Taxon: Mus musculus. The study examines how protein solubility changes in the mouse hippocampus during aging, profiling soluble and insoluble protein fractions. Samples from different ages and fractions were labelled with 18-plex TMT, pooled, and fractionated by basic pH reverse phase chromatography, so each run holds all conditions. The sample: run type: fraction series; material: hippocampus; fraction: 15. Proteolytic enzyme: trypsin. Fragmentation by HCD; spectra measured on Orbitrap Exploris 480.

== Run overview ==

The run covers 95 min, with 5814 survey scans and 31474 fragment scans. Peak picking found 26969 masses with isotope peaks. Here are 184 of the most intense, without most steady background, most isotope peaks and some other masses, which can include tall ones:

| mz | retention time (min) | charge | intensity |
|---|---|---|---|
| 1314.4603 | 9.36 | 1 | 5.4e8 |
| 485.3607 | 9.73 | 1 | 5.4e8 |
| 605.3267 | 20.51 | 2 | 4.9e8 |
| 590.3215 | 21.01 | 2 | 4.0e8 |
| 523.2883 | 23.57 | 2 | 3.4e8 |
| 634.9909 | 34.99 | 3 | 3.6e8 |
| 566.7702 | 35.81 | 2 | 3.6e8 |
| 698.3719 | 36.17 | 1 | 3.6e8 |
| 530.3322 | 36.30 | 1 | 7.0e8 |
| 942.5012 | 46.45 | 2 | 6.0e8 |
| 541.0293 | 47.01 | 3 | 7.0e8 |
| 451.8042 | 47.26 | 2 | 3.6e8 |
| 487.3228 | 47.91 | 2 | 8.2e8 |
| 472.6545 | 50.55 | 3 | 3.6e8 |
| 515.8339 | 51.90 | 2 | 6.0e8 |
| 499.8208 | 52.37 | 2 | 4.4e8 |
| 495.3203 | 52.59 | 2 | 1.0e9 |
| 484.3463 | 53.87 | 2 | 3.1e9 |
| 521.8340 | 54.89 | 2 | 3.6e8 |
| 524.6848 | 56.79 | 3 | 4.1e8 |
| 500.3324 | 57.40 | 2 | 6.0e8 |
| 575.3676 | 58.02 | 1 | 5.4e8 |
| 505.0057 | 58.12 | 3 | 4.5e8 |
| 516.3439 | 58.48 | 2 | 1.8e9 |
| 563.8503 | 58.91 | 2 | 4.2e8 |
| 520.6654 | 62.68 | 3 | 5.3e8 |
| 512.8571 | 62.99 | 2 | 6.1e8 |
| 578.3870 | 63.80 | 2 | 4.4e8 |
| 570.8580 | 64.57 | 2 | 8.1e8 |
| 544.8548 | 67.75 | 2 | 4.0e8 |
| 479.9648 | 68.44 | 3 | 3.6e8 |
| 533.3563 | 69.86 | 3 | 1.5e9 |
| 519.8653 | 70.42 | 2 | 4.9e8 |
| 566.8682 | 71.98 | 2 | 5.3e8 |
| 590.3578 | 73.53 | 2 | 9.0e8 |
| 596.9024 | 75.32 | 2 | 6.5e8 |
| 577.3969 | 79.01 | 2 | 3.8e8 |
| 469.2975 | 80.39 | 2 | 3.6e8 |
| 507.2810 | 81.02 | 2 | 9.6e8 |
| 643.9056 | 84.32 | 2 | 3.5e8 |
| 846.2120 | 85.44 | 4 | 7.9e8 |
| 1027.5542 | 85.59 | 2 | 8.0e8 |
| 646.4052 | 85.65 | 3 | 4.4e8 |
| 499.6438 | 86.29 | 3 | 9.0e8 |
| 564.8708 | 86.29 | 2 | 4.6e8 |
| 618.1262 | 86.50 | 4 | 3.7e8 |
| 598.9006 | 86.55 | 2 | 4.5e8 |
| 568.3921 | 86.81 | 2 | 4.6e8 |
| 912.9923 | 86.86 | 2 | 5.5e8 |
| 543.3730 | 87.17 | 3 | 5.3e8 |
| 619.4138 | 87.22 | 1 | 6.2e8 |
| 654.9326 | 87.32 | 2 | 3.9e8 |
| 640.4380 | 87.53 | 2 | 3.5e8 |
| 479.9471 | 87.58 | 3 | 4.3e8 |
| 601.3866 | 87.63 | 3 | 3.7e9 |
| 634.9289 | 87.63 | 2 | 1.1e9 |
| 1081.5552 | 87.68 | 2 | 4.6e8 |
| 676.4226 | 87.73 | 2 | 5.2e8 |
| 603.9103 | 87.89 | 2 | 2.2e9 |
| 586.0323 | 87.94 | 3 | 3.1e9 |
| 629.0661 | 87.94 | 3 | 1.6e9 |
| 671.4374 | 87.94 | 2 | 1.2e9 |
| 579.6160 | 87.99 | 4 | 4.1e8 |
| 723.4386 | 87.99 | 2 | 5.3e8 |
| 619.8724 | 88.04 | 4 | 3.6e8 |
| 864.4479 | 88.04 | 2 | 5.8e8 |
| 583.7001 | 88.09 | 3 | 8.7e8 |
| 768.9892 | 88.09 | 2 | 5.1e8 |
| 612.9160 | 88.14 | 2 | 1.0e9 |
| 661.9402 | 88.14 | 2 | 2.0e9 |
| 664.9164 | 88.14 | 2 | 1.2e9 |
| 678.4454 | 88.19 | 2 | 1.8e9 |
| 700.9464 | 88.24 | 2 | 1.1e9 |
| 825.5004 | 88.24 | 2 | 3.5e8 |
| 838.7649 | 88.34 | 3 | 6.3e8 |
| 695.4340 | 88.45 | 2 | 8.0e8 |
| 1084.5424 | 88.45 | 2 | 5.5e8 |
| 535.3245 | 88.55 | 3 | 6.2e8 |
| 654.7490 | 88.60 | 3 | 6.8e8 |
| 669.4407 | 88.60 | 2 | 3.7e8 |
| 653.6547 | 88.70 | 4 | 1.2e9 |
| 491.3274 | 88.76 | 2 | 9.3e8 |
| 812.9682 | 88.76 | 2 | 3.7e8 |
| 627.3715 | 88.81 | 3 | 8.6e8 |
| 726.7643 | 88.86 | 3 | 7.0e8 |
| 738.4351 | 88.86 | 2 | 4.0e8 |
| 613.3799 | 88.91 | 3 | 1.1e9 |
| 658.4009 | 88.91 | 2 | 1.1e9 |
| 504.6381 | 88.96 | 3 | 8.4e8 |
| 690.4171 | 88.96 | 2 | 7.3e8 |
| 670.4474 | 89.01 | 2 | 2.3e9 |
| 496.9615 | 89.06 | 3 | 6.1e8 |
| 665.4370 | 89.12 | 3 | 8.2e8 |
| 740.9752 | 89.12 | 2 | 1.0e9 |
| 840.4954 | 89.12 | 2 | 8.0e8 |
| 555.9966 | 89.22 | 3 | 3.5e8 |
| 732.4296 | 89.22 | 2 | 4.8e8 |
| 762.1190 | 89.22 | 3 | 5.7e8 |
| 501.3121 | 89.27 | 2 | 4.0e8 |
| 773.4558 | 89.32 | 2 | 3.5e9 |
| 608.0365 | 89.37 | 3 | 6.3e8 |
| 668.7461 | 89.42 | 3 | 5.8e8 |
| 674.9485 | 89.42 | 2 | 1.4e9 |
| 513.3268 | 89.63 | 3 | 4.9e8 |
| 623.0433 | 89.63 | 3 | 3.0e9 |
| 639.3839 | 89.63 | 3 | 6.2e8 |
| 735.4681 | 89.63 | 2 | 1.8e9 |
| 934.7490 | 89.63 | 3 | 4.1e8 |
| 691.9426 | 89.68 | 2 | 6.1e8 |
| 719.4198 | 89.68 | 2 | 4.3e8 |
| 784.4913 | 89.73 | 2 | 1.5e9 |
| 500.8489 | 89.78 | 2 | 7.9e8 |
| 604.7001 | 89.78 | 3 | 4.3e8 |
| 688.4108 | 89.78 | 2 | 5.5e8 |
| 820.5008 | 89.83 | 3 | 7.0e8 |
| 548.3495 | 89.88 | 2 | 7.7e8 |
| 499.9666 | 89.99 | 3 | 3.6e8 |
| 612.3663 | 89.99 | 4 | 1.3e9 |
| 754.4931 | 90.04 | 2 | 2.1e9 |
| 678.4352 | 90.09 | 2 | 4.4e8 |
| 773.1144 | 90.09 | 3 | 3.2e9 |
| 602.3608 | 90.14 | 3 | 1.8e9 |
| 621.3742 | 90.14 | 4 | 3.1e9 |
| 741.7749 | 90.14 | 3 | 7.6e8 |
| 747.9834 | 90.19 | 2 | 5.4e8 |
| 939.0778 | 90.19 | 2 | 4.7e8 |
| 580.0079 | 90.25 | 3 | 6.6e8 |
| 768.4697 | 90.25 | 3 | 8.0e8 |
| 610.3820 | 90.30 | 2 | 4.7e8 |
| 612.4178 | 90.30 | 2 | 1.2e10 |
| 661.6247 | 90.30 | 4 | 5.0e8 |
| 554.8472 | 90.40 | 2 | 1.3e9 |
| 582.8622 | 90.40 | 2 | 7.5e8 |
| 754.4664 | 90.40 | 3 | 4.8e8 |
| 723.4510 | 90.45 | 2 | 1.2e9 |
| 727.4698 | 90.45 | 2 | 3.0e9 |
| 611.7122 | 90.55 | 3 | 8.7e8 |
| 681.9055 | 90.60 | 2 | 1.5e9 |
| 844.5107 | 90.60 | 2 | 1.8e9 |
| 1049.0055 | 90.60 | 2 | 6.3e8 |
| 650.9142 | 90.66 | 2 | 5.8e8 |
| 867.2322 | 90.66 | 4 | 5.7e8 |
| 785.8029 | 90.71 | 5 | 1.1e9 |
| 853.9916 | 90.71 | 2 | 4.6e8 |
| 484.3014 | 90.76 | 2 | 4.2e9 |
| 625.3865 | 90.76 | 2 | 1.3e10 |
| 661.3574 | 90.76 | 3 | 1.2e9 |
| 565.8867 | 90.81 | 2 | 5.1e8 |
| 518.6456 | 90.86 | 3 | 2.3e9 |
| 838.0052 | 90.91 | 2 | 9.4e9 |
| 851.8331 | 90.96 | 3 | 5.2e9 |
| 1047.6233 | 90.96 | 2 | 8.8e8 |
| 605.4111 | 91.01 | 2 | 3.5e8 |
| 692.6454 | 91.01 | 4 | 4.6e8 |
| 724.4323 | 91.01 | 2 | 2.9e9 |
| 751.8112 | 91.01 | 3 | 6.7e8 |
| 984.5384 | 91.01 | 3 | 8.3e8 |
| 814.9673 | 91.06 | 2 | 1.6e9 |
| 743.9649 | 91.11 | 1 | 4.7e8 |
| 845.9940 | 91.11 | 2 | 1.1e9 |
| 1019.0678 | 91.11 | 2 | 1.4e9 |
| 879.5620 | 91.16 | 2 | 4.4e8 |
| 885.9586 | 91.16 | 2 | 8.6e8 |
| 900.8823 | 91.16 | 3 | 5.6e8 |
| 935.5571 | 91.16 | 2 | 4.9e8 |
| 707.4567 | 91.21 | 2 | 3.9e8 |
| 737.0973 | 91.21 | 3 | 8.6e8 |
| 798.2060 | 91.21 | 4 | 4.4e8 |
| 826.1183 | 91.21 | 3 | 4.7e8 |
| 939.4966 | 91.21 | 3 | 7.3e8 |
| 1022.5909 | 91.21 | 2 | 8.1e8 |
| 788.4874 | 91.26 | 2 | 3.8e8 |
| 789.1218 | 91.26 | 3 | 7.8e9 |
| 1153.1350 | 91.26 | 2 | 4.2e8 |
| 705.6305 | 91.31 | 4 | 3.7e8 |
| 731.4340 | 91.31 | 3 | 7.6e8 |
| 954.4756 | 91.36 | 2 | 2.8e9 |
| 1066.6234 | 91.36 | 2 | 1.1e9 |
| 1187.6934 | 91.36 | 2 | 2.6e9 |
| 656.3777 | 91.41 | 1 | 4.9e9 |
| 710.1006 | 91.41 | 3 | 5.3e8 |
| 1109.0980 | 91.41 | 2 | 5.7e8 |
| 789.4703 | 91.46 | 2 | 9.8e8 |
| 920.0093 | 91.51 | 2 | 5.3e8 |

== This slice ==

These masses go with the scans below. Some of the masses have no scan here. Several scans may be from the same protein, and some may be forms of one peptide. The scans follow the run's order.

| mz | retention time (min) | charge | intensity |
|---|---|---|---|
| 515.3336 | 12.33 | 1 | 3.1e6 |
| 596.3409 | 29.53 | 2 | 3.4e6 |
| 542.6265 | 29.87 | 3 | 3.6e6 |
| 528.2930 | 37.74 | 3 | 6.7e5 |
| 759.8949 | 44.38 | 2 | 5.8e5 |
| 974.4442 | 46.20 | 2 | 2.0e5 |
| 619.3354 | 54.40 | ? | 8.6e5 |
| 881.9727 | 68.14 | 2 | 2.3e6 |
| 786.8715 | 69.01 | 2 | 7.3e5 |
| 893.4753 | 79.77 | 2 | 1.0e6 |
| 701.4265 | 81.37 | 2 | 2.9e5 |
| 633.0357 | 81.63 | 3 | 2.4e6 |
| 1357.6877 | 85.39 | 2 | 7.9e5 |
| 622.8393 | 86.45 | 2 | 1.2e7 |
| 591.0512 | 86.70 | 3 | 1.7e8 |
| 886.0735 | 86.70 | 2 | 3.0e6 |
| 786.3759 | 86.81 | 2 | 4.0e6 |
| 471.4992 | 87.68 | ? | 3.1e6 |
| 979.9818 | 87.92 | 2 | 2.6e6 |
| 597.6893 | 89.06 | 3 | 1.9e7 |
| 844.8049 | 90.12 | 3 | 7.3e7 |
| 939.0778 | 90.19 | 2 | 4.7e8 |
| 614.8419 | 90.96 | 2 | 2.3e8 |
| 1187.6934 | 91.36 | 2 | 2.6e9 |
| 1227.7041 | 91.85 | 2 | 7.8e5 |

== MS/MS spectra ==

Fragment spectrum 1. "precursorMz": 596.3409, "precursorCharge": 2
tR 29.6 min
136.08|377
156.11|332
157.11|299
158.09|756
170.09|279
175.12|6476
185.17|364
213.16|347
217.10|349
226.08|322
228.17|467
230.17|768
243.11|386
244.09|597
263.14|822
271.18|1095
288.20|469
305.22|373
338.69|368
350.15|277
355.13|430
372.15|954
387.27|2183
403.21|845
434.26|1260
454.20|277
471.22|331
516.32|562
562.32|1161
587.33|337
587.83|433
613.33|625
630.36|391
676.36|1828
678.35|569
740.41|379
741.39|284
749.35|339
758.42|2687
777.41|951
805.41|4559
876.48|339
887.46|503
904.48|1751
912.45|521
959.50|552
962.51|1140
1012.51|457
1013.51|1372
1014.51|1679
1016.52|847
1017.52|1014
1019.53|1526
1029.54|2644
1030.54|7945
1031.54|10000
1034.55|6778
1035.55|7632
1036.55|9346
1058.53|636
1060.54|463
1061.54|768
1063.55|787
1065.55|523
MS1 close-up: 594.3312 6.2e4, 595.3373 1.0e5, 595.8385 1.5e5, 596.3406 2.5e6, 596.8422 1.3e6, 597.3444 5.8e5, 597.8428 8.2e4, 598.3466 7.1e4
Interpreted peaks:
  175.12 y1
  288.20 y2
  387.27 y3
  516.32 y4
  630.36 y5
  758.42 y6
  434.26 b1
  562.32 b2
  676.36 b3
  805.41 b4
  904.48 b5
  157.11 y1-H2O
  158.09 y1-NH3
  271.18 y2-NH3
  613.33 y5-NH3
  740.41 y6-H2O
  741.39 y6-NH3
  777.41 a4
  876.48 a5
  587.33 parent-H2O 2+
  587.83 parent-NH3 2+
  372.15 int QNE
  471.22 int QNEV
  305.22 cleaved tag
Leading candidate: [TMTpro]-EQNEVIR
Confidence: confident
From: RUN and FYVE domain-containing protein 1 (Rufy1, Q8BIJ7)

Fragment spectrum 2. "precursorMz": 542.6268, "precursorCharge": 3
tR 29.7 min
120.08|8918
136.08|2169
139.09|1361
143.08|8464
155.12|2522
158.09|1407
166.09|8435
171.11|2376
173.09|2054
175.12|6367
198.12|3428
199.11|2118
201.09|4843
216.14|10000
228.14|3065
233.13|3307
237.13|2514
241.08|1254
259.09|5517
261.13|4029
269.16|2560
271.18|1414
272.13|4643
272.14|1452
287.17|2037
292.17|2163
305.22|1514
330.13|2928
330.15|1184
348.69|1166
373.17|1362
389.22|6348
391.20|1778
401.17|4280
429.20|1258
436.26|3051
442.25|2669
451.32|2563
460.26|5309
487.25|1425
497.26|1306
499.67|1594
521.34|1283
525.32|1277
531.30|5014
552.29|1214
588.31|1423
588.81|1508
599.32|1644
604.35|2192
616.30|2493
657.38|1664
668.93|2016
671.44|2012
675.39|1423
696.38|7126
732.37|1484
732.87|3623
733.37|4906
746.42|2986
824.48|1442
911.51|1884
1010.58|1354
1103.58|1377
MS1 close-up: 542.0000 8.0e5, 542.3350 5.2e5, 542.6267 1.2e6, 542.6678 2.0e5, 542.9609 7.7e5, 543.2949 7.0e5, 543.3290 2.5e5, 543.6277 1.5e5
Interpreted peaks:
  175.12 y1
  497.26 y7 2+
  588.31 b7 2+
  158.09 y1-NH3
  271.18 y2-NH3
  136.08 imm. Y
  305.22 cleaved tag
  588.81 b7 2+ 13C
Leading candidate: [TMTpro]-QAEREQEYIR
Confidence: fairly confident
From: a variant or close relative of Misshapen-like kinase 1 (Mink1, Q9JM52)

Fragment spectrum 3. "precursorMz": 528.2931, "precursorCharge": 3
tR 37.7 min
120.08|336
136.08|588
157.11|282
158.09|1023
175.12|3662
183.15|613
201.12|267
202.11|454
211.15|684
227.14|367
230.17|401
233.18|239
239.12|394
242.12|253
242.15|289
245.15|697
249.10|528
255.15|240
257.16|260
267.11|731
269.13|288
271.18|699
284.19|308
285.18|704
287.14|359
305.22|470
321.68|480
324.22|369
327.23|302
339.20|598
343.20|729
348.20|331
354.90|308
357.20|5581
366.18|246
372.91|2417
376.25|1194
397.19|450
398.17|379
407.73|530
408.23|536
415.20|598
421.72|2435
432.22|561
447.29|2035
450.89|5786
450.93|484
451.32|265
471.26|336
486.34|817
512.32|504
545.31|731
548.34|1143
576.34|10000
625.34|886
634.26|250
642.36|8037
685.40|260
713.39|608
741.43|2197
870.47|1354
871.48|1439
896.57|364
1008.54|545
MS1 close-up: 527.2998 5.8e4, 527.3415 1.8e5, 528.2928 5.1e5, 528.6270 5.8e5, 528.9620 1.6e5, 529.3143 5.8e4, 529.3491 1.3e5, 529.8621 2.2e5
Interpreted peaks:
  175.12 y1
  432.22 y3
  545.31 y4
  642.36 y5
  321.68 y5 2+
  741.43 y6
  870.47 y7
  376.25 b1
  447.29 b2
  576.34 b3
  713.39 b4
  357.20 b4 2+
  421.72 b5 2+
  471.26 b6 2+
  157.11 y1-H2O
  158.09 y1-NH3
  287.14 y2-NH3
  415.20 y3-NH3
  625.34 y5-NH3
  348.20 b4-H2O 2+
  548.34 a3
  685.40 a4
  183.15 int PL-CO
  211.15 int PL
  239.12 int EH-CO
  242.15 int LQ
  249.10 int EH-H2O
  267.11 int EH
  339.20 int PLQ
  366.18 int HEV
  305.22 cleaved tag
  871.48 y7 13C
Leading candidate: [TMTpro]-AAEHEVPLQER
Confidence: confident
From: RAB11-binding protein RELCH (Relch, Q148V7)

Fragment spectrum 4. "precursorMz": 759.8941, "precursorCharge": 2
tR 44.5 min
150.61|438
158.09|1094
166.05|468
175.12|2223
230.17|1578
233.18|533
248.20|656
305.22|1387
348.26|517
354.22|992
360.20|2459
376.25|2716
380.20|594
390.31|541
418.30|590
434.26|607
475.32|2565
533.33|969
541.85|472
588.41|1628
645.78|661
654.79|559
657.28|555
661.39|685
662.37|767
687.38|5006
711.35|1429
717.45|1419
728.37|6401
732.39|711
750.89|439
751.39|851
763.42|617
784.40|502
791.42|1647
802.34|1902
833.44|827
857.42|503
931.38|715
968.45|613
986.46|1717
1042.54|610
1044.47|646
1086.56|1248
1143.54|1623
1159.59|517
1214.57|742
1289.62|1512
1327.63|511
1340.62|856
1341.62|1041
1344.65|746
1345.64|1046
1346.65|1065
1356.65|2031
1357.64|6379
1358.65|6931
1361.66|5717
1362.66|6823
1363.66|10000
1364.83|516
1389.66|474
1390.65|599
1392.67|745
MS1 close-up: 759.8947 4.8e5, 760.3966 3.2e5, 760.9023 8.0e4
Interpreted peaks:
  175.12 y1
  728.37 y7
  857.42 y8
  986.46 y9
  418.30 b1
  533.33 b2
  662.37 b3
  791.42 b4
  1042.54 b7
  158.09 y1-NH3
  711.35 y7-NH3
  968.45 y9-H2O
  1327.63 b10-NH3
  390.31 a1
  763.42 a4
  750.89 parent-H2O 2+
  380.20 int PPGQ
  305.22 cleaved tag
Leading candidate: [TMTpro]-LDEEPPGQSSR
Confidence: confident
From: Microtubule-associated serine/threonine-protein kinase 2 (Mast2, Q60592)

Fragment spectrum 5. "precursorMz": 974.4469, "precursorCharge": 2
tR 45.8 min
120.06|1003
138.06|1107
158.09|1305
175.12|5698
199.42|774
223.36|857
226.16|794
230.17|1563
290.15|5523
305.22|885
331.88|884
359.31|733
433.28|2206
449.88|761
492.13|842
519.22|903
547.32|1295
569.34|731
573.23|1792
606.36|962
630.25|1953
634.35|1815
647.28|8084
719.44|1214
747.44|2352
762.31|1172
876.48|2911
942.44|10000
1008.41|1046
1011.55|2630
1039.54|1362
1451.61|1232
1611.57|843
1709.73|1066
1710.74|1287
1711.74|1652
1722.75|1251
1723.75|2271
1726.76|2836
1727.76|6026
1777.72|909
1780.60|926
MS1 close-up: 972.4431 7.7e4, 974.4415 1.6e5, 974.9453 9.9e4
Interpreted peaks:
  175.12 y1
  290.15 y2
  519.22 y4
  647.28 y5
  762.31 y6
  433.28 b1
  547.32 b2
  634.35 b3
  747.44 b4
  876.48 b5
  1039.54 b6
  158.09 y1-NH3
  630.25 y5-NH3
  1008.41 y8-CH4SO
  1451.61 y12-CH4SO
  606.36 a3
  719.44 a4
  1011.55 a6
  942.44 parent-CH4SO 2+
  305.22 cleaved tag
Leading candidate: [TMTpro]-QNSLEYM[Oxidation]DQNDDR
Confidence: confident
From: Hepatic and glial cell adhesion molecule (Hepacam, Q640R3)

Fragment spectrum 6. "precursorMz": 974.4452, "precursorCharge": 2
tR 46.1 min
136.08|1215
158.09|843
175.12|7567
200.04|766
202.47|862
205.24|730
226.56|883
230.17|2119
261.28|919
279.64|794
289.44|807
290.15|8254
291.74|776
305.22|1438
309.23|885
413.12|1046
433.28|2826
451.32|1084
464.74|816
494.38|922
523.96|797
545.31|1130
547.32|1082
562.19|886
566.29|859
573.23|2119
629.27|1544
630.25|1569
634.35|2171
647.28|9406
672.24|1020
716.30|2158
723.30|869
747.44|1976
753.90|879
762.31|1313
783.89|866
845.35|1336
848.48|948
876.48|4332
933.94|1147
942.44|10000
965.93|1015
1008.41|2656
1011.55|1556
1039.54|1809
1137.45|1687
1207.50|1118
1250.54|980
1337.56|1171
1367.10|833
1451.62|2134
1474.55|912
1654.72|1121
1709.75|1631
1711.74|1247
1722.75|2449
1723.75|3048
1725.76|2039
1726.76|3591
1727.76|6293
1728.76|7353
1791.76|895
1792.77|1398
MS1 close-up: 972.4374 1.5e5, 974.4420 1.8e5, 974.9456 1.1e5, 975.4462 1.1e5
The same precursor as scan 5 and at about the same time. The peaks in common include that scan's b3, b4, b5, b6, y1, y2, y5 and y6.
Interpreted peaks:
  175.12 y1
  290.15 y2
  647.28 y5
  762.31 y6
  433.28 b1
  547.32 b2
  634.35 b3
  747.44 b4
  876.48 b5
  1039.54 b6
  158.09 y1-NH3
  629.27 y5-H2O
  630.25 y5-NH3
  845.35 y7-CH4SO
  1008.41 y8-CH4SO
  1137.45 y9-CH4SO
  1250.54 y10-CH4SO
  1337.56 y11-CH4SO
  1451.62 y12-CH4SO
  848.48 a5
  1011.55 a6
  942.44 parent-CH4SO 2+
  965.93 parent-NH3 2+
  136.08 imm. Y
  305.22 cleaved tag
Leading candidate: [TMTpro]-QNSLEYM[Oxidation]DQNDDR
Confidence: confident
From: Hepatic and glial cell adhesion molecule (Hepacam, Q640R3)

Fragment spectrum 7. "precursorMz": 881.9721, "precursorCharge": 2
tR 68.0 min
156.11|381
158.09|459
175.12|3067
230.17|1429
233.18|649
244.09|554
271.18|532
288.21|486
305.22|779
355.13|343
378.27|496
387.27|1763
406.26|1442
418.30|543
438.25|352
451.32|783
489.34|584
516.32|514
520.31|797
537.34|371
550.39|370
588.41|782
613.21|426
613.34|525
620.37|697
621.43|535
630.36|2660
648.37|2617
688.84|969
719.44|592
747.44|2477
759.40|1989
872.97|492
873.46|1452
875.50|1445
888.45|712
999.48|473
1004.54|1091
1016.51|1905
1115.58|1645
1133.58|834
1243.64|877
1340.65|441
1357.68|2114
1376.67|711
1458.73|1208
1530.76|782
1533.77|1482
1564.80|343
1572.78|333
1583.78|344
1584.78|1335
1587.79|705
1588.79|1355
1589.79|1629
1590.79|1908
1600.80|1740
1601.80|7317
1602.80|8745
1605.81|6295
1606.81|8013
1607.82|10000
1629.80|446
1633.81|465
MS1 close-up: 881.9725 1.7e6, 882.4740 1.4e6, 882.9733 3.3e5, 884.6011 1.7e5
Interpreted peaks:
  175.12 y1
  288.21 y2
  387.27 y3
  516.32 y4
  630.36 y5
  759.40 y6
  888.45 y7
  1016.51 y8
  1115.58 y9
  1243.64 y10
  1357.68 y11
  406.26 b1
  520.31 b2
  648.37 b3
  747.44 b4
  875.50 b5
  1004.54 b6
  1133.58 b7
  1376.67 b9
  158.09 y1-NH3
  271.18 y2-NH3
  613.34 y5-NH3
  999.48 y8-NH3
  1340.65 y11-NH3
  378.27 a1
  620.37 a3
  719.44 a4
  872.97 parent-H2O 2+
  873.46 parent-NH3 2+
  305.22 cleaved tag
Leading candidate: [TMTpro]-TNQVQEENEVLR
Confidence: confident
From: WD repeat-containing protein 91 (Wdr91, Q7TMQ7)

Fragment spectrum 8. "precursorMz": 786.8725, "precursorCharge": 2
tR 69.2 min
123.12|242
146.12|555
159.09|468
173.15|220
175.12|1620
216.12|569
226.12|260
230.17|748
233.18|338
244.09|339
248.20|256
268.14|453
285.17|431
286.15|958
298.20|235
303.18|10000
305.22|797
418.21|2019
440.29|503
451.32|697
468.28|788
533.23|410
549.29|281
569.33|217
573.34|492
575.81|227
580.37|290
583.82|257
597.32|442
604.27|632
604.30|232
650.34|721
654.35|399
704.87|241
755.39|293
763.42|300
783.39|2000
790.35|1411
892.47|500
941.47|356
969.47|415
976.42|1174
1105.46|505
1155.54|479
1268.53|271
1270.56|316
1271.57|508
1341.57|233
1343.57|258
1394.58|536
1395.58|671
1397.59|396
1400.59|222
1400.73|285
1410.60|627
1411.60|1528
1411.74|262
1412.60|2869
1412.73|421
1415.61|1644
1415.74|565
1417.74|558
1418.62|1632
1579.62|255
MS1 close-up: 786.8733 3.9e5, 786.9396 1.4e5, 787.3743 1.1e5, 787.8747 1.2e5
Interpreted peaks:
  175.12 y1
  303.18 y2
  418.21 y3
  533.23 y4
  604.27 y5
  790.35 y6
  976.42 y8
  1105.46 y9
  468.28 b1
  597.32 b2
  654.35 b3
  783.39 b4
  969.47 b5
  1155.54 b7
  1270.56 b8
  285.17 y2-H2O
  286.15 y2-NH3
  440.29 a1
  569.33 a2
  755.39 a4
  941.47 a5
  244.09 int DQ
  159.09 imm. W
  305.22 cleaved tag
Leading candidate: [TMTpro]-YEGEWADDQR
Confidence: confident
From: Radial spoke head 1 homolog (Rsph1, Q8VIG3)

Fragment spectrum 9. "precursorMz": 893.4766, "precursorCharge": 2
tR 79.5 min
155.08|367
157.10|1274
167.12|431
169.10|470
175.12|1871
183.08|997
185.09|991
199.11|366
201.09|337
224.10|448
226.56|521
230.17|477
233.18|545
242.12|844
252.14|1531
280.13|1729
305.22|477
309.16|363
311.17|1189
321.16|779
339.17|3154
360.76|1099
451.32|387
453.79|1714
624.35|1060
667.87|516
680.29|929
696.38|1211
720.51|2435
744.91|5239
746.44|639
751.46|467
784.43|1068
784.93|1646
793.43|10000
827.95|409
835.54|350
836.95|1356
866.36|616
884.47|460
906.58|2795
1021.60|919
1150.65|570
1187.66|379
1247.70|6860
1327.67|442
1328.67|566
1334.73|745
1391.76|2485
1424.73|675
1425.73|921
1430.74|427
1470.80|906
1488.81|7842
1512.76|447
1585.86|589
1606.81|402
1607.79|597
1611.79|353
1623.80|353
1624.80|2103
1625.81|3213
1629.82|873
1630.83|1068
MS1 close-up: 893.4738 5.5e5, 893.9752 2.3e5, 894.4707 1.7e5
Interpreted peaks:
  175.12 y1
  720.51 y3
  835.54 y4
  906.58 y5
  1021.60 y6
  1150.65 y7
  1247.70 y8
  624.35 y8 2+
  1334.73 y9
  667.87 y9 2+
  1391.76 y10
  696.38 y10 2+
  1488.81 y11
  744.91 y11 2+
  1585.86 y12
  793.43 y12 2+
  836.95 y13 2+
  201.09 b2
  1470.80 y11-H2O
  784.43 y12-H2O 2+
  784.93 y12-NH3 2+
  827.95 y13-H2O 2+
  183.08 b2-H2O
  280.13 b3-H2O
  884.47 parent-H2O 2+
  155.08 int PG
  157.10 int SP-CO
  185.09 int SP
  224.10 int PGS-H2O
  242.12 int PGS
  252.14 int PPG
  339.17 int SPPG
  305.22 cleaved tag
Leading candidate: [Acetyl]-ASPPGSPEDADK[TMTpro]LR
Confidence: confident
From: RNA binding protein fox-1 homolog 1 (Rbfox1, A0AAQ4VMW2)

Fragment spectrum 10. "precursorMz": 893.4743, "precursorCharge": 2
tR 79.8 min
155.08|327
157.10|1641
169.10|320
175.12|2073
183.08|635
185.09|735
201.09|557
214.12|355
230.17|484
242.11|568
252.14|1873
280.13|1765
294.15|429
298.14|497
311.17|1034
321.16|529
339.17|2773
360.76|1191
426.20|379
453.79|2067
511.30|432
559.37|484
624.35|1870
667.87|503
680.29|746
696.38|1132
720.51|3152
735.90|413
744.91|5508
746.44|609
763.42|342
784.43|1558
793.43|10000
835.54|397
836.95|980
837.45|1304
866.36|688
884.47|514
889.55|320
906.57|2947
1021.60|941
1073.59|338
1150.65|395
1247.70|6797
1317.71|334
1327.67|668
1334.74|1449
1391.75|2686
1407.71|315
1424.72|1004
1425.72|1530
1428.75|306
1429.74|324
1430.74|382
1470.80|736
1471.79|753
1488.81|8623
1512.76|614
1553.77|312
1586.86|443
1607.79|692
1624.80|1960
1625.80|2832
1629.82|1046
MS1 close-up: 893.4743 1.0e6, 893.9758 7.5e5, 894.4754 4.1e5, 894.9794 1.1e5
The same precursor as scan 9 and at about the same time. Recurring here: scan 9's y9, y9 2+, y10, y10 2+, y11, y11 2+, y12 2+ and y13 2+.
Interpreted peaks:
  175.12 y1
  720.51 y3
  835.54 y4
  906.57 y5
  1021.60 y6
  1150.65 y7
  1247.70 y8
  624.35 y8 2+
  1334.74 y9
  667.87 y9 2+
  1391.75 y10
  696.38 y10 2+
  1488.81 y11
  744.91 y11 2+
  793.43 y12 2+
  836.95 y13 2+
  201.09 b2
  298.14 b3
  889.55 y5-NH3
  1317.71 y9-NH3
  1470.80 y11-H2O
  1471.79 y11-NH3
  735.90 y11-H2O 2+
  784.43 y12-H2O 2+
  183.08 b2-H2O
  280.13 b3-H2O
  884.47 parent-H2O 2+
  155.08 int PG
  157.10 int SP-CO
  185.09 int SP
  242.11 int PGS
  252.14 int PPG
  339.17 int SPPG
  837.45 y13 2+ 13C
Leading candidate: [Acetyl]-ASPPGSPEDADK[TMTpro]LR
Confidence: confident
From: RNA binding protein fox-1 homolog 1 (Rbfox1, A0AAQ4VMW2)

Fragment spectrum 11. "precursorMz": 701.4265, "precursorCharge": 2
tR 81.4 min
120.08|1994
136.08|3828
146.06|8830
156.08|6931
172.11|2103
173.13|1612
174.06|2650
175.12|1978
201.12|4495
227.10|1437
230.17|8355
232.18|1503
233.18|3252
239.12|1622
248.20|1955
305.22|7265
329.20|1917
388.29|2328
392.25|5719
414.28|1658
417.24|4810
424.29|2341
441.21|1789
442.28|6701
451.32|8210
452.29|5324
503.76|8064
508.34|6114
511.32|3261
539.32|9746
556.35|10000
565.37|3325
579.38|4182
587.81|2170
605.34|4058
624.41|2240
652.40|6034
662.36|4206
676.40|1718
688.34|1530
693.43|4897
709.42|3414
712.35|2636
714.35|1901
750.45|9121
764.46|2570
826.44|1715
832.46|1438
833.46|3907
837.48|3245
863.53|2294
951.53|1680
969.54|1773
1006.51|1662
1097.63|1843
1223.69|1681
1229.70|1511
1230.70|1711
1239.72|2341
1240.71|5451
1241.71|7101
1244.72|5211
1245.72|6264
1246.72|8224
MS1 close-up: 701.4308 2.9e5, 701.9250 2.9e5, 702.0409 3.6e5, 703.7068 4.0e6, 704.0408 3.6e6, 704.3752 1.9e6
Interpreted peaks:
  451.32 y1
  565.37 y2
  693.43 y3
  750.45 y4
  863.53 y5
  392.25 b1
  539.32 b2
  652.40 b3
  709.42 b4
  837.48 b5
  951.53 b6
  676.40 y3-NH3
  511.32 a2
  624.41 a3
  120.08 imm. F
  305.22 cleaved tag
Leading candidate: [TMTpro]-SFIGQNK[TMTpro]
Confidence: confident
From: RUN and FYVE domain-containing protein 1 (Rufy1, Q8BIJ7)

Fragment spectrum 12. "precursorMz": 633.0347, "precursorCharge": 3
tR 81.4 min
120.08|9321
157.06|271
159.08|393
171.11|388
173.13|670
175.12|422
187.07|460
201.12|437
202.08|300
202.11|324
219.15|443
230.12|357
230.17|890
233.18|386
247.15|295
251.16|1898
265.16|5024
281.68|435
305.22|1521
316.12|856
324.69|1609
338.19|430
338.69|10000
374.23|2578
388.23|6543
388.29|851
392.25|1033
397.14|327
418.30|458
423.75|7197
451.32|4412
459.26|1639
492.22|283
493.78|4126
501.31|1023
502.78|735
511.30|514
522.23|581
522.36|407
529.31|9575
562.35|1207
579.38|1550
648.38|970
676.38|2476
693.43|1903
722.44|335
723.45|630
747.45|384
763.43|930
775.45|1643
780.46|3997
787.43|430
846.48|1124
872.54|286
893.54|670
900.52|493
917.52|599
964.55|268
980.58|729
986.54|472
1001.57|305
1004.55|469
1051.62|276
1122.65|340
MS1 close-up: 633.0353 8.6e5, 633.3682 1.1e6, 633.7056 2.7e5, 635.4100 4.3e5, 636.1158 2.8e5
Interpreted peaks:
  451.32 y1
  579.38 y2
  693.43 y3
  780.46 y4
  893.54 y5
  980.58 y6
  1051.62 y7
  1122.65 y8
  392.25 b1
  529.31 b2
  265.16 b2 2+
  676.38 b3
  338.69 b3 2+
  775.45 b4
  388.23 b4 2+
  846.48 b5
  423.75 b5 2+
  917.52 b6
  459.26 b6 2+
  1004.55 b7
  502.78 b7 2+
  562.35 y2-NH3
  281.68 y2-NH3 2+
  763.43 y4-NH3
  511.30 b2-H2O
  986.54 b7-H2O
  493.78 b7-H2O 2+
  501.31 a2
  648.38 a3
  747.45 a4
  159.08 int AS
  171.11 int VA
  173.13 int SL-CO
  201.12 int SL
  202.08 int SN
  219.15 int FV-CO
  230.12 int AAS
  247.15 int FV
  120.08 imm. F
  305.22 cleaved tag
Leading candidate: [TMTpro]-SHFVAASLSNQK[TMTpro]
Confidence: confident
From: ATP-dependent RNA helicase DDX42 (Ddx42, Q810A7)

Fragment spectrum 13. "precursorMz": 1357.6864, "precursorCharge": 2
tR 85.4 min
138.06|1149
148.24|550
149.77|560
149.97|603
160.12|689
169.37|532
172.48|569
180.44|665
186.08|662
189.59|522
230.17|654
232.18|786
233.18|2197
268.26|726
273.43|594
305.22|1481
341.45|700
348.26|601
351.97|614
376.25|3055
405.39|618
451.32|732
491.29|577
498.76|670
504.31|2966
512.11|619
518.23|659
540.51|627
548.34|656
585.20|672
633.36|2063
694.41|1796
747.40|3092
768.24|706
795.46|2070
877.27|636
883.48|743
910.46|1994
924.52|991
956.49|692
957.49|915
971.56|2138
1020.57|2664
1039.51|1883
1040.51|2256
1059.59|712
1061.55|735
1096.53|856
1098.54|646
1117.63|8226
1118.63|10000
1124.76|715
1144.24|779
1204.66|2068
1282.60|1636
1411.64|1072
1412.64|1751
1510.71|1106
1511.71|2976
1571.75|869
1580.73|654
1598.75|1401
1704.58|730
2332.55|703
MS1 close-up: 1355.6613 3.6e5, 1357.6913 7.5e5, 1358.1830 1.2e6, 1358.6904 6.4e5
Interpreted peaks:
  694.41 y3
  795.46 y4
  1020.57 y6
  1117.63 y7
  1204.66 y8
  376.25 b1
  504.31 b2
  633.36 b3
  747.40 b4
  910.46 b5
  1039.51 b6
  1096.53 b7
  1282.60 b9
  1411.64 b10
  1510.71 b11
  1580.73 b12-NH3
  348.26 a1
  548.34 int K[TMTpro]D
  971.56 int PPQTK[TMTpro]D
  305.22 cleaved tag
  1040.51 b6 13C
  1118.63 y7 13C
  1412.64 b10 13C
Leading candidate: [TMTpro]-AQENYEGGEEVSPPQTK[TMTpro]DQ
Confidence: confident
From: Ubiquitin specific peptidase 9, X chromosome (Usp9x, G3UZS3)

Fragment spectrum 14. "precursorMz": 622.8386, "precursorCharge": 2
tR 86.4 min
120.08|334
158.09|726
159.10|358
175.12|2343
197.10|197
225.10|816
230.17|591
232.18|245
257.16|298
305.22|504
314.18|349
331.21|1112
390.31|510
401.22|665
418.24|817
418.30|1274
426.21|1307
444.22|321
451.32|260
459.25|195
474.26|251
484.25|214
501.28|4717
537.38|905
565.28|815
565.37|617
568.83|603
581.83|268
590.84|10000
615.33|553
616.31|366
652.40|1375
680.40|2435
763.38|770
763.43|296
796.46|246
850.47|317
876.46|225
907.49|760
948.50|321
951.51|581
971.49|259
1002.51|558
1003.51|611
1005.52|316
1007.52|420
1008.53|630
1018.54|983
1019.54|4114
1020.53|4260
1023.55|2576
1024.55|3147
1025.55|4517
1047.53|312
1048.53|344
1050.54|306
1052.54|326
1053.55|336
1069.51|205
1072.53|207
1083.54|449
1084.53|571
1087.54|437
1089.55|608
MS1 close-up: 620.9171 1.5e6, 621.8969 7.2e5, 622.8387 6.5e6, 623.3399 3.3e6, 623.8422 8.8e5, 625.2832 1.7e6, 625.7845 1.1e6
Interpreted peaks:
  175.12 y1
  331.21 y3
  418.24 y4
  565.28 y5
  418.30 b1
  565.37 b2
  680.40 b3
  971.49 b6
  158.09 y1-NH3
  257.16 y2-NH3
  314.18 y3-NH3
  401.22 y4-NH3
  501.28 y5-CH4SO
  616.31 y6-CH4SO
  763.38 y7-CH4SO
  763.43 b4-CH4SO
  850.47 b5-CH4SO
  907.49 b6-CH4SO
  1052.54 b7-H2O
  390.31 a1
  537.38 a2
  652.40 a3
  590.84 parent-CH4SO 2+
  120.08 imm. F
  305.22 cleaved tag
  1053.55 b7-H2O 13C
Leading candidate: [TMTpro]-LFDM[Oxidation]SGVR
Confidence: confident
From: WD repeat-containing protein 37 (Wdr37, Q8CBE3)

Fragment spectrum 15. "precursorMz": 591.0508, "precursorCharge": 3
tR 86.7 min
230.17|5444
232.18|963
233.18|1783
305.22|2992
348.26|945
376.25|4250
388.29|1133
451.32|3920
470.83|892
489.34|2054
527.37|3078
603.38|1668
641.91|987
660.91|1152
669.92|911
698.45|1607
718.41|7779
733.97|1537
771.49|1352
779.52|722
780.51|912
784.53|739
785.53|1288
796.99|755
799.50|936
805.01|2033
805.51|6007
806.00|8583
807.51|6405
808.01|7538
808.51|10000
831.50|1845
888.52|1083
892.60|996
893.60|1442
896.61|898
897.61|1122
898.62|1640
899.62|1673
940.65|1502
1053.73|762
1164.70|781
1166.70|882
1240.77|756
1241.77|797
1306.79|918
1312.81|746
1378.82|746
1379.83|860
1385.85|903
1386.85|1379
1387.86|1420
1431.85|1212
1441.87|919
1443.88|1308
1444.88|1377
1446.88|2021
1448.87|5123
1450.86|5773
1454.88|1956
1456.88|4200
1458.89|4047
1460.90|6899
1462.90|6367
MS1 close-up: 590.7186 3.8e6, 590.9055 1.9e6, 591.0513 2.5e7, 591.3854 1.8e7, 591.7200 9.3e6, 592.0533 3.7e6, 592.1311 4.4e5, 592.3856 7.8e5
Interpreted peaks:
  451.32 y1
  940.65 y3
  470.83 y3 2+
  1053.73 y4
  527.37 y4 2+
  641.91 y6 2+
  698.45 y7 2+
  376.25 b1
  489.34 b2
  603.38 b3
  718.41 b4
  831.50 b5
  888.52 b6
  660.91 b7 2+
  348.26 a1
  305.22 cleaved tag
Leading candidate: [TMTpro]-ALNDLGK[TMTpro]K[TMTpro]
Confidence: confident
From: Heat shock 70 kDa protein 4L (Hspa4l, P48722)

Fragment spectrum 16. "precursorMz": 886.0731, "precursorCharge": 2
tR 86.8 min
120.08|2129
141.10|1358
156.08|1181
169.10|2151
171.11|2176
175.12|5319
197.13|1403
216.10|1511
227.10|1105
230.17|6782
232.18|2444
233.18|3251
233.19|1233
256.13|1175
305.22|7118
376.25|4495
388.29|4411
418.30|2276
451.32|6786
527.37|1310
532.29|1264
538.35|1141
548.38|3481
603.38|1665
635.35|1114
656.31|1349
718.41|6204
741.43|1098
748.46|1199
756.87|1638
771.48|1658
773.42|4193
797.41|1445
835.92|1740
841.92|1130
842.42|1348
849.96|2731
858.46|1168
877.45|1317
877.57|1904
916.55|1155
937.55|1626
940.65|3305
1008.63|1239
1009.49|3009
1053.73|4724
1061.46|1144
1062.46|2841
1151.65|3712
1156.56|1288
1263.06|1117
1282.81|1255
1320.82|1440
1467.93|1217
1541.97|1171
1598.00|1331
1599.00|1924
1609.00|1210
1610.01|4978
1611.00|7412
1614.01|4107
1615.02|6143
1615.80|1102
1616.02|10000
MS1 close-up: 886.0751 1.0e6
The same neutral mass as scan 15, in a different charge state and at about the same time. Shared peaks include scan 15's b1, b3, b4, y1, y3, y4 and y4 2+.
Interpreted peaks:
  451.32 y1
  940.65 y3
  1053.73 y4
  527.37 y4 2+
  1282.81 y6
  376.25 b1
  603.38 b3
  718.41 b4
  1320.82 b7
  877.57 parent-NH3 2+
  305.22 cleaved tag
Leading candidate: [TMTpro]-ALNDLGK[TMTpro]K[TMTpro]
Confidence: confident
From: Heat shock 70 kDa protein 4L (Hspa4l, P48722)

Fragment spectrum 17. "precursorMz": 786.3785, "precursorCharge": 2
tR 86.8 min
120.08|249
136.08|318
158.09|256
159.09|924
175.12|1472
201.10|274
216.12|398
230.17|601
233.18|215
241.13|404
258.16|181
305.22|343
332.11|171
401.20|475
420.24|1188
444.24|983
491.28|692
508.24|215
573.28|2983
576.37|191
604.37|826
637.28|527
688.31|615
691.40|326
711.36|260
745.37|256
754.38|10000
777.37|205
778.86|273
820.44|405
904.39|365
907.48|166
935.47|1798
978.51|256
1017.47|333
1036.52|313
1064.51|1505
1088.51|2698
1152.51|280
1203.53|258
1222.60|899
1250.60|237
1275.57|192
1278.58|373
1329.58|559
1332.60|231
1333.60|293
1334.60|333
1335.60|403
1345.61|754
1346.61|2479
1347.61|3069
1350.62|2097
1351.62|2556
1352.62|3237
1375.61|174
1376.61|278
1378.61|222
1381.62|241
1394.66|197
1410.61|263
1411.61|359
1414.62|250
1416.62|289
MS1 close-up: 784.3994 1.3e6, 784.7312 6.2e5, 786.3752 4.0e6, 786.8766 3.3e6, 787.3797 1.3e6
Interpreted peaks:
  175.12 y1
  508.24 y3
  637.28 y4
  1152.51 y9
  420.24 b1
  491.28 b2
  604.37 b3
  691.40 b4
  820.44 b5
  935.47 b6
  1064.51 b7
  1250.60 b8
  158.09 y1-NH3
  258.16 y2-CH4SO
  444.24 y3-CH4SO
  573.28 y4-CH4SO
  688.31 y5-CH4SO
  904.39 y7-CH4SO
  1017.47 y8-CH4SO
  1088.51 y9-CH4SO
  576.37 a3
  907.48 a6
  1036.52 a7
  1222.60 a8
  754.38 parent-CH4SO 2+
  777.37 parent-H2O 2+
  332.11 int SED
  159.09 imm. W
  305.22 cleaved tag
Leading candidate: [TMTpro]-DALSEDEWM[Oxidation]R
Confidence: confident
From: Secretogranin-2 (Scg2, Q03517)

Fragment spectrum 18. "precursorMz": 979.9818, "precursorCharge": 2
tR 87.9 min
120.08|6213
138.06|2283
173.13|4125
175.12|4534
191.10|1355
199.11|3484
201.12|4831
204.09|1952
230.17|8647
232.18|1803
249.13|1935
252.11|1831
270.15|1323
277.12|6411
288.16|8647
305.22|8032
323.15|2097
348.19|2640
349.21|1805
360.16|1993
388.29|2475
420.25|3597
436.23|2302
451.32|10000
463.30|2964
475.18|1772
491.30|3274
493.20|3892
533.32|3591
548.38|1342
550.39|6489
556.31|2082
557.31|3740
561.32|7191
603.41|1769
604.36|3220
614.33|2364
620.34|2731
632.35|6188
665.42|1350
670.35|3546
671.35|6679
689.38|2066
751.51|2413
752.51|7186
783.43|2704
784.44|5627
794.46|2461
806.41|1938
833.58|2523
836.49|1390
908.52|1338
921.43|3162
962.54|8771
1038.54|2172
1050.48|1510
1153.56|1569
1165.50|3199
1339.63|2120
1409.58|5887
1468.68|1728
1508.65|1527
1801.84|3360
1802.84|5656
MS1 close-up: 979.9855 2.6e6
Interpreted peaks:
  451.32 y1
  550.39 y2
  665.42 y3
  794.46 y4
  1038.54 y6
  1153.56 y7
  1339.63 y9
  1468.68 y10
  491.30 b1
  620.34 b2
  806.41 b4
  921.43 b5
  1050.48 b6
  1165.50 b7
  1409.58 b9
  1508.65 b10
  463.30 a1
  305.22 cleaved tag
Leading candidate: [TMTpro]-WEGEDEDEDVK[TMTpro]
Confidence: confident
From: Eukaryotic translation initiation factor 3 subunit J-A (Eif3j1, Q3UGC7) (or a close relative)

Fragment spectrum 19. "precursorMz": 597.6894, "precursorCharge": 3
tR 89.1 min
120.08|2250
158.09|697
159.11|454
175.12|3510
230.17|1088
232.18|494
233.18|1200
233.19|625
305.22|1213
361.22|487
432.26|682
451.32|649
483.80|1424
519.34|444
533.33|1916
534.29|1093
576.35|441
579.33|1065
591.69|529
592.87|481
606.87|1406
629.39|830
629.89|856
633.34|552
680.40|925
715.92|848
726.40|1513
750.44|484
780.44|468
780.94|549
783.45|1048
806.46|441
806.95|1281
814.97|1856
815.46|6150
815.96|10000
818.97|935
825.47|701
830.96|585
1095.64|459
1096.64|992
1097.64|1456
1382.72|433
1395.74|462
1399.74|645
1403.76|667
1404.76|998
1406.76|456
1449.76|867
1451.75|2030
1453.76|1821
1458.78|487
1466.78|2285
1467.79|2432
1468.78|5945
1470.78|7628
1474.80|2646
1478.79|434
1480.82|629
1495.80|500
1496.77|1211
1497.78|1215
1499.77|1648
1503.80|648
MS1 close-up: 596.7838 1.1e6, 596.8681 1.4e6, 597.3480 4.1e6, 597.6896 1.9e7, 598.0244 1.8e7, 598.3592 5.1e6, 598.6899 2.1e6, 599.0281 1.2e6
Interpreted peaks:
  175.12 y1
  361.22 y3
  432.26 y4
  579.33 y5
  726.40 y6
  825.47 y7
  629.39 y8 2+
  534.29 b2
  483.80 b3 2+
  533.33 b4 2+
  606.87 b5 2+
  680.40 b6 2+
  715.92 b7 2+
  158.09 y1-NH3
  750.44 b8-H2O 2+
  591.69 parent-H2O 3+
  120.08 imm. F
  305.22 cleaved tag
  629.89 y8 2+ 13C
Leading candidate: [TMTpro]-NDK[TMTpro]VFFASVR
Confidence: confident
From: Misshapen-like kinase 1 (Mink1, Q9JM52) (or a close relative)

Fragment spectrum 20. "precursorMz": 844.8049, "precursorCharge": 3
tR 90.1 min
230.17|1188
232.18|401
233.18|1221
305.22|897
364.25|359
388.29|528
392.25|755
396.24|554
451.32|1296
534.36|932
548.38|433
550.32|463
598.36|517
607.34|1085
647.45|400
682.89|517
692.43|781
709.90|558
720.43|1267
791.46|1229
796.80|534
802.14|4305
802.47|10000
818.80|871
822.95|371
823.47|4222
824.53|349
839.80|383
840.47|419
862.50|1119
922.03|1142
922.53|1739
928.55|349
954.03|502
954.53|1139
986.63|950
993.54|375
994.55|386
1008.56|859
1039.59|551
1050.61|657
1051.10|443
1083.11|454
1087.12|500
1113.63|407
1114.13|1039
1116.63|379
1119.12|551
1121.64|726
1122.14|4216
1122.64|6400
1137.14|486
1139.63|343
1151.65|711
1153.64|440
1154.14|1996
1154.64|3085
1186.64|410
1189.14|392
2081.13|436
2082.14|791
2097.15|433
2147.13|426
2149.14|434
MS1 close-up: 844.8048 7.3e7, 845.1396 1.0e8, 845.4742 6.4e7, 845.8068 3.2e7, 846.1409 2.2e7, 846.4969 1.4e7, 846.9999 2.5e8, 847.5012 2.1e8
Interpreted peaks:
  451.32 y1
  598.36 y2
  824.53 y4
  392.25 b1
  550.32 b3
  607.34 b4
  720.43 b5
  791.46 b6
  862.50 b7
  993.54 b8
  534.36 y2-CH4SO
  647.45 y3-CH4SO
  986.63 y6-CH4SO
  954.53 y14-H2O 2+
  364.25 a1
  692.43 a5
  823.47 parent-CH4SO 3+
  305.22 cleaved tag
  994.55 b8 13C
Leading candidate: [TMTpro]-SGTGIAAMSVM[Oxidation]RPELIM[Oxidation]K[TMTpro]
Confidence: fairly confident
Runners-up: [TMTpro]-SGTGIAAM[Oxidation]SVMRPELIM[Oxidation]K[TMTpro] - doubtful
Positional isomers that this scan does not fully resolve.
From: V-type proton ATPase 16 kDa proteolipid subunit c (Atp6v0c, P63082)

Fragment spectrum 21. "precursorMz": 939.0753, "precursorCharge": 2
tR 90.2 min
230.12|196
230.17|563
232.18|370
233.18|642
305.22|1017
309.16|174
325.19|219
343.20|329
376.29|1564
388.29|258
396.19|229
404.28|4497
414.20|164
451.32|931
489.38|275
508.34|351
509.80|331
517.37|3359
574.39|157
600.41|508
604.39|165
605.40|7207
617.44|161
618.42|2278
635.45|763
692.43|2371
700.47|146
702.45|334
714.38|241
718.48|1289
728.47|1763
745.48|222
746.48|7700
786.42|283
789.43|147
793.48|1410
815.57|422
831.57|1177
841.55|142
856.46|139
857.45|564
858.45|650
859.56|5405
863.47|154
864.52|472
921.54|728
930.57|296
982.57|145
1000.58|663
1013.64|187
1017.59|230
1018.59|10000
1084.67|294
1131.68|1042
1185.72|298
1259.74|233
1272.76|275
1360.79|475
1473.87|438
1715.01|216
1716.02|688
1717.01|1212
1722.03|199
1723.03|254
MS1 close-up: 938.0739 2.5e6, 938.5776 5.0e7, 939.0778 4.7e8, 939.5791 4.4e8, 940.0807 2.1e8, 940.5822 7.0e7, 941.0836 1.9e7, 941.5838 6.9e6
Interpreted peaks:
  451.32 y1
  508.34 y2
  605.40 y3
  692.43 y4
  793.48 y5
  864.52 y6
  921.54 y7
  1018.59 y8
  509.80 y8 2+
  1131.68 y9
  1259.74 y10
  1360.79 y11
  1473.87 y12
  404.28 b1
  517.37 b2
  618.42 b3
  746.48 b4
  859.56 b5
  1013.64 b7
  1084.67 b8
  1185.72 b9
  1272.76 b10
  1000.58 y8-H2O
  600.41 b3-H2O
  728.47 b4-H2O
  841.55 b5-H2O
  376.29 a1
  489.38 a2
  718.48 a4
  831.57 a5
  930.57 parent-NH3 2+
  230.12 int TQ
  325.19 int ITQ-H2O
  343.20 int ITQ
  414.20 int PGATS
  305.22 cleaved tag
Leading candidate: [TMTpro]-VITQIPGATSPGK[TMTpro]
Confidence: confident
From: G protein-regulated inducer of neurite outgrowth 1 (Gprin1, Q3UNH4)

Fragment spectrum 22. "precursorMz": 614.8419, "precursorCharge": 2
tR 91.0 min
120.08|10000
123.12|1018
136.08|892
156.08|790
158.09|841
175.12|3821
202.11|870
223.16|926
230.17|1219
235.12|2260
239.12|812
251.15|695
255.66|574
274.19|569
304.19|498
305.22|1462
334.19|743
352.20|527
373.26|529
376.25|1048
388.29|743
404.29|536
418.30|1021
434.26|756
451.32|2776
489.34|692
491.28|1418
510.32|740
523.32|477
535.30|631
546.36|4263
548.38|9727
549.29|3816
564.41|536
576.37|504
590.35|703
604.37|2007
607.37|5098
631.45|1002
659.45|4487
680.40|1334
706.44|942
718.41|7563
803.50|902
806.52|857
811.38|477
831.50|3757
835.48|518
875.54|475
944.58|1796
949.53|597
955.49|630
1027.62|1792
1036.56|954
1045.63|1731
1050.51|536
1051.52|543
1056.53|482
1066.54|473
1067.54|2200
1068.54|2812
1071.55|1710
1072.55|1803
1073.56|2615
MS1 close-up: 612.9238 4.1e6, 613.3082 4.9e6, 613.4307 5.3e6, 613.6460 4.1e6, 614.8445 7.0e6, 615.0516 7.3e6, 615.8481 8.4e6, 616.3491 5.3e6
Against scan 14, this peptide measures about 15.99 Da lighter. Shared peaks include that scan's b1, b3 and y1. Shifted by that mass: scan 14's b6 to 955.49, y5 to 549.29.
Interpreted peaks:
  175.12 y1
  274.19 y2
  549.29 y5
  811.38 y7
  418.30 b1
  680.40 b3
  955.49 b6
  158.09 y1-NH3
  1036.56 b7-H2O
  120.08 imm. F
  305.22 cleaved tag
Leading candidate: [TMTpro]-LFDMSGVR
Confidence: fairly confident
From: WD repeat-containing protein 37 (Wdr37, Q8CBE3)

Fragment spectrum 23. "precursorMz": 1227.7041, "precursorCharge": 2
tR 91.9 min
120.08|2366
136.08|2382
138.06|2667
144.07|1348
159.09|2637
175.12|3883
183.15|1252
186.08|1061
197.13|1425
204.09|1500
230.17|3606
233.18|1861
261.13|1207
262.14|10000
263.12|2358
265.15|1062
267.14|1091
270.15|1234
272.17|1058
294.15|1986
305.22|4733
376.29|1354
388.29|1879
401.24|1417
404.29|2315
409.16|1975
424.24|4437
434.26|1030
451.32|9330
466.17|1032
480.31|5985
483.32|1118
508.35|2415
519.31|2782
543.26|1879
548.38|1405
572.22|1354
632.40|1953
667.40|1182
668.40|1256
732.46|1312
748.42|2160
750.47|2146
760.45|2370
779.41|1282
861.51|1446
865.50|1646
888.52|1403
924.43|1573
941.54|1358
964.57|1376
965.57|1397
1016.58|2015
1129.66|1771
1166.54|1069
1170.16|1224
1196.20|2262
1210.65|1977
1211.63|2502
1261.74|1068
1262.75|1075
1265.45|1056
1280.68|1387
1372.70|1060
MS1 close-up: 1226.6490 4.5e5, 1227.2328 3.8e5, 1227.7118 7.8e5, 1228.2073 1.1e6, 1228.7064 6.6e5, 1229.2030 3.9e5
Interpreted peaks:
  451.32 y1
  508.35 y2
  750.47 y4
  865.50 y5
  964.57 y6
  404.29 b1
  519.31 b2
  632.40 b3
  760.45 b4
  888.52 b5
  1016.58 b6
  1129.66 b7
  732.46 y4-H2O
  1261.74 y9-CH4SO
  376.29 a1
  305.22 cleaved tag
  965.57 y6 13C
  1262.75 y9-CH4SO 13C
Leading candidate: [TMTpro]-VDLQQQIM[Oxidation]TIVDELGK[TMTpro]
Confidence: confident
From: Alpha-tubulin N-acetyltransferase 1 (Atat1, Q8K341)

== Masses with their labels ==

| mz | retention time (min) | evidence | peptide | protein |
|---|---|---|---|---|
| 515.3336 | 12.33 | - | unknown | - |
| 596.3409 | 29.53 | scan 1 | [TMTpro]-EQNEVIR | Rufy1 |
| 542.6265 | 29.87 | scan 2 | [TMTpro]-QAEREQEYIR | a variant or close relative of Mink1 |
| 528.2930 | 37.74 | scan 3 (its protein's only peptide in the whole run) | [TMTpro]-AAEHEVPLQER | Relch (rests on one peptide) |
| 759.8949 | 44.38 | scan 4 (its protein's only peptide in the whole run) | [TMTpro]-LDEEPPGQSSR | Mast2 (rests on one peptide) |
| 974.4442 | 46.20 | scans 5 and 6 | [TMTpro]-QNSLEYM[Oxidation]DQNDDR | Hepacam |
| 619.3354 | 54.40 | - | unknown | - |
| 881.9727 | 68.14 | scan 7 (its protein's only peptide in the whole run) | [TMTpro]-TNQVQEENEVLR | Wdr91 (rests on one peptide) |
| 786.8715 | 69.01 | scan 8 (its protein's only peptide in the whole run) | [TMTpro]-YEGEWADDQR | Rsph1 (rests on one peptide) |
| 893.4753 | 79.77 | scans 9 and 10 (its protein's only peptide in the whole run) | [Acetyl]-ASPPGSPEDADK[TMTpro]LR | Rbfox1 (rests on one peptide) |
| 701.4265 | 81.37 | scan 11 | [TMTpro]-SFIGQNK[TMTpro] | Rufy1 |
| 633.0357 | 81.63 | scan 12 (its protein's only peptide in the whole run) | [TMTpro]-SHFVAASLSNQK[TMTpro] | Ddx42 (rests on one peptide) |
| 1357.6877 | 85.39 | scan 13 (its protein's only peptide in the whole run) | [TMTpro]-AQENYEGGEEVSPPQTK[TMTpro]DQ | Usp9x (rests on one peptide) |
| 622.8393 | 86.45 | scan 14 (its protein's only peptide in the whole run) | [TMTpro]-LFDM[Oxidation]SGVR | Wdr37 (rests on one peptide) |
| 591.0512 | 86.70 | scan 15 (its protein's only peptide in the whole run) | [TMTpro]-ALNDLGK[TMTpro]K[TMTpro] | Hspa4l (rests on one peptide) |
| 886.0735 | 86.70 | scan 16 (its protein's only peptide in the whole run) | [TMTpro]-ALNDLGK[TMTpro]K[TMTpro] | Hspa4l (rests on one peptide) |
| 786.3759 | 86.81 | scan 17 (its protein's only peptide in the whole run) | [TMTpro]-DALSEDEWM[Oxidation]R | Scg2 (rests on one peptide) |
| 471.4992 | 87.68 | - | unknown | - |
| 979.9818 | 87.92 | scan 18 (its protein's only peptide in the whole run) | [TMTpro]-WEGEDEDEDVK[TMTpro] | Eif3j1 (or a close relative) (rests on one peptide) |
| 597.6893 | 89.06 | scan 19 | [TMTpro]-NDK[TMTpro]VFFASVR | Mink1 (or a close relative) |
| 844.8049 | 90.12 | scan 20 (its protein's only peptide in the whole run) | [TMTpro]-SGTGIAAMSVM[Oxidation]RPELIM[Oxidation]K[TMTpro] (site uncertain) | Atp6v0c (rests on one peptide) |
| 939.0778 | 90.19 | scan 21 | [TMTpro]-VITQIPGATSPGK[TMTpro] | Gprin1 |
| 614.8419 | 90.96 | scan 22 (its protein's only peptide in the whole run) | [TMTpro]-LFDMSGVR | Wdr37 (rests on one peptide) |
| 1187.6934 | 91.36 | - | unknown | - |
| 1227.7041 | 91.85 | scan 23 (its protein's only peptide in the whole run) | [TMTpro]-VDLQQQIM[Oxidation]TIVDELGK[TMTpro] | Atat1 (rests on one peptide) |

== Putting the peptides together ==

- Scans 1 and 11: 2 peptides of RUN and FYVE domain-containing protein 1 (Rufy1, Q8BIJ7). These scans cover residues 169-175 and 366-372 of its 712 residues.
- Scans 2 and 19: 2 peptides of Misshapen-like kinase 1 (Mink1, Q9JM52) or of its close relatives.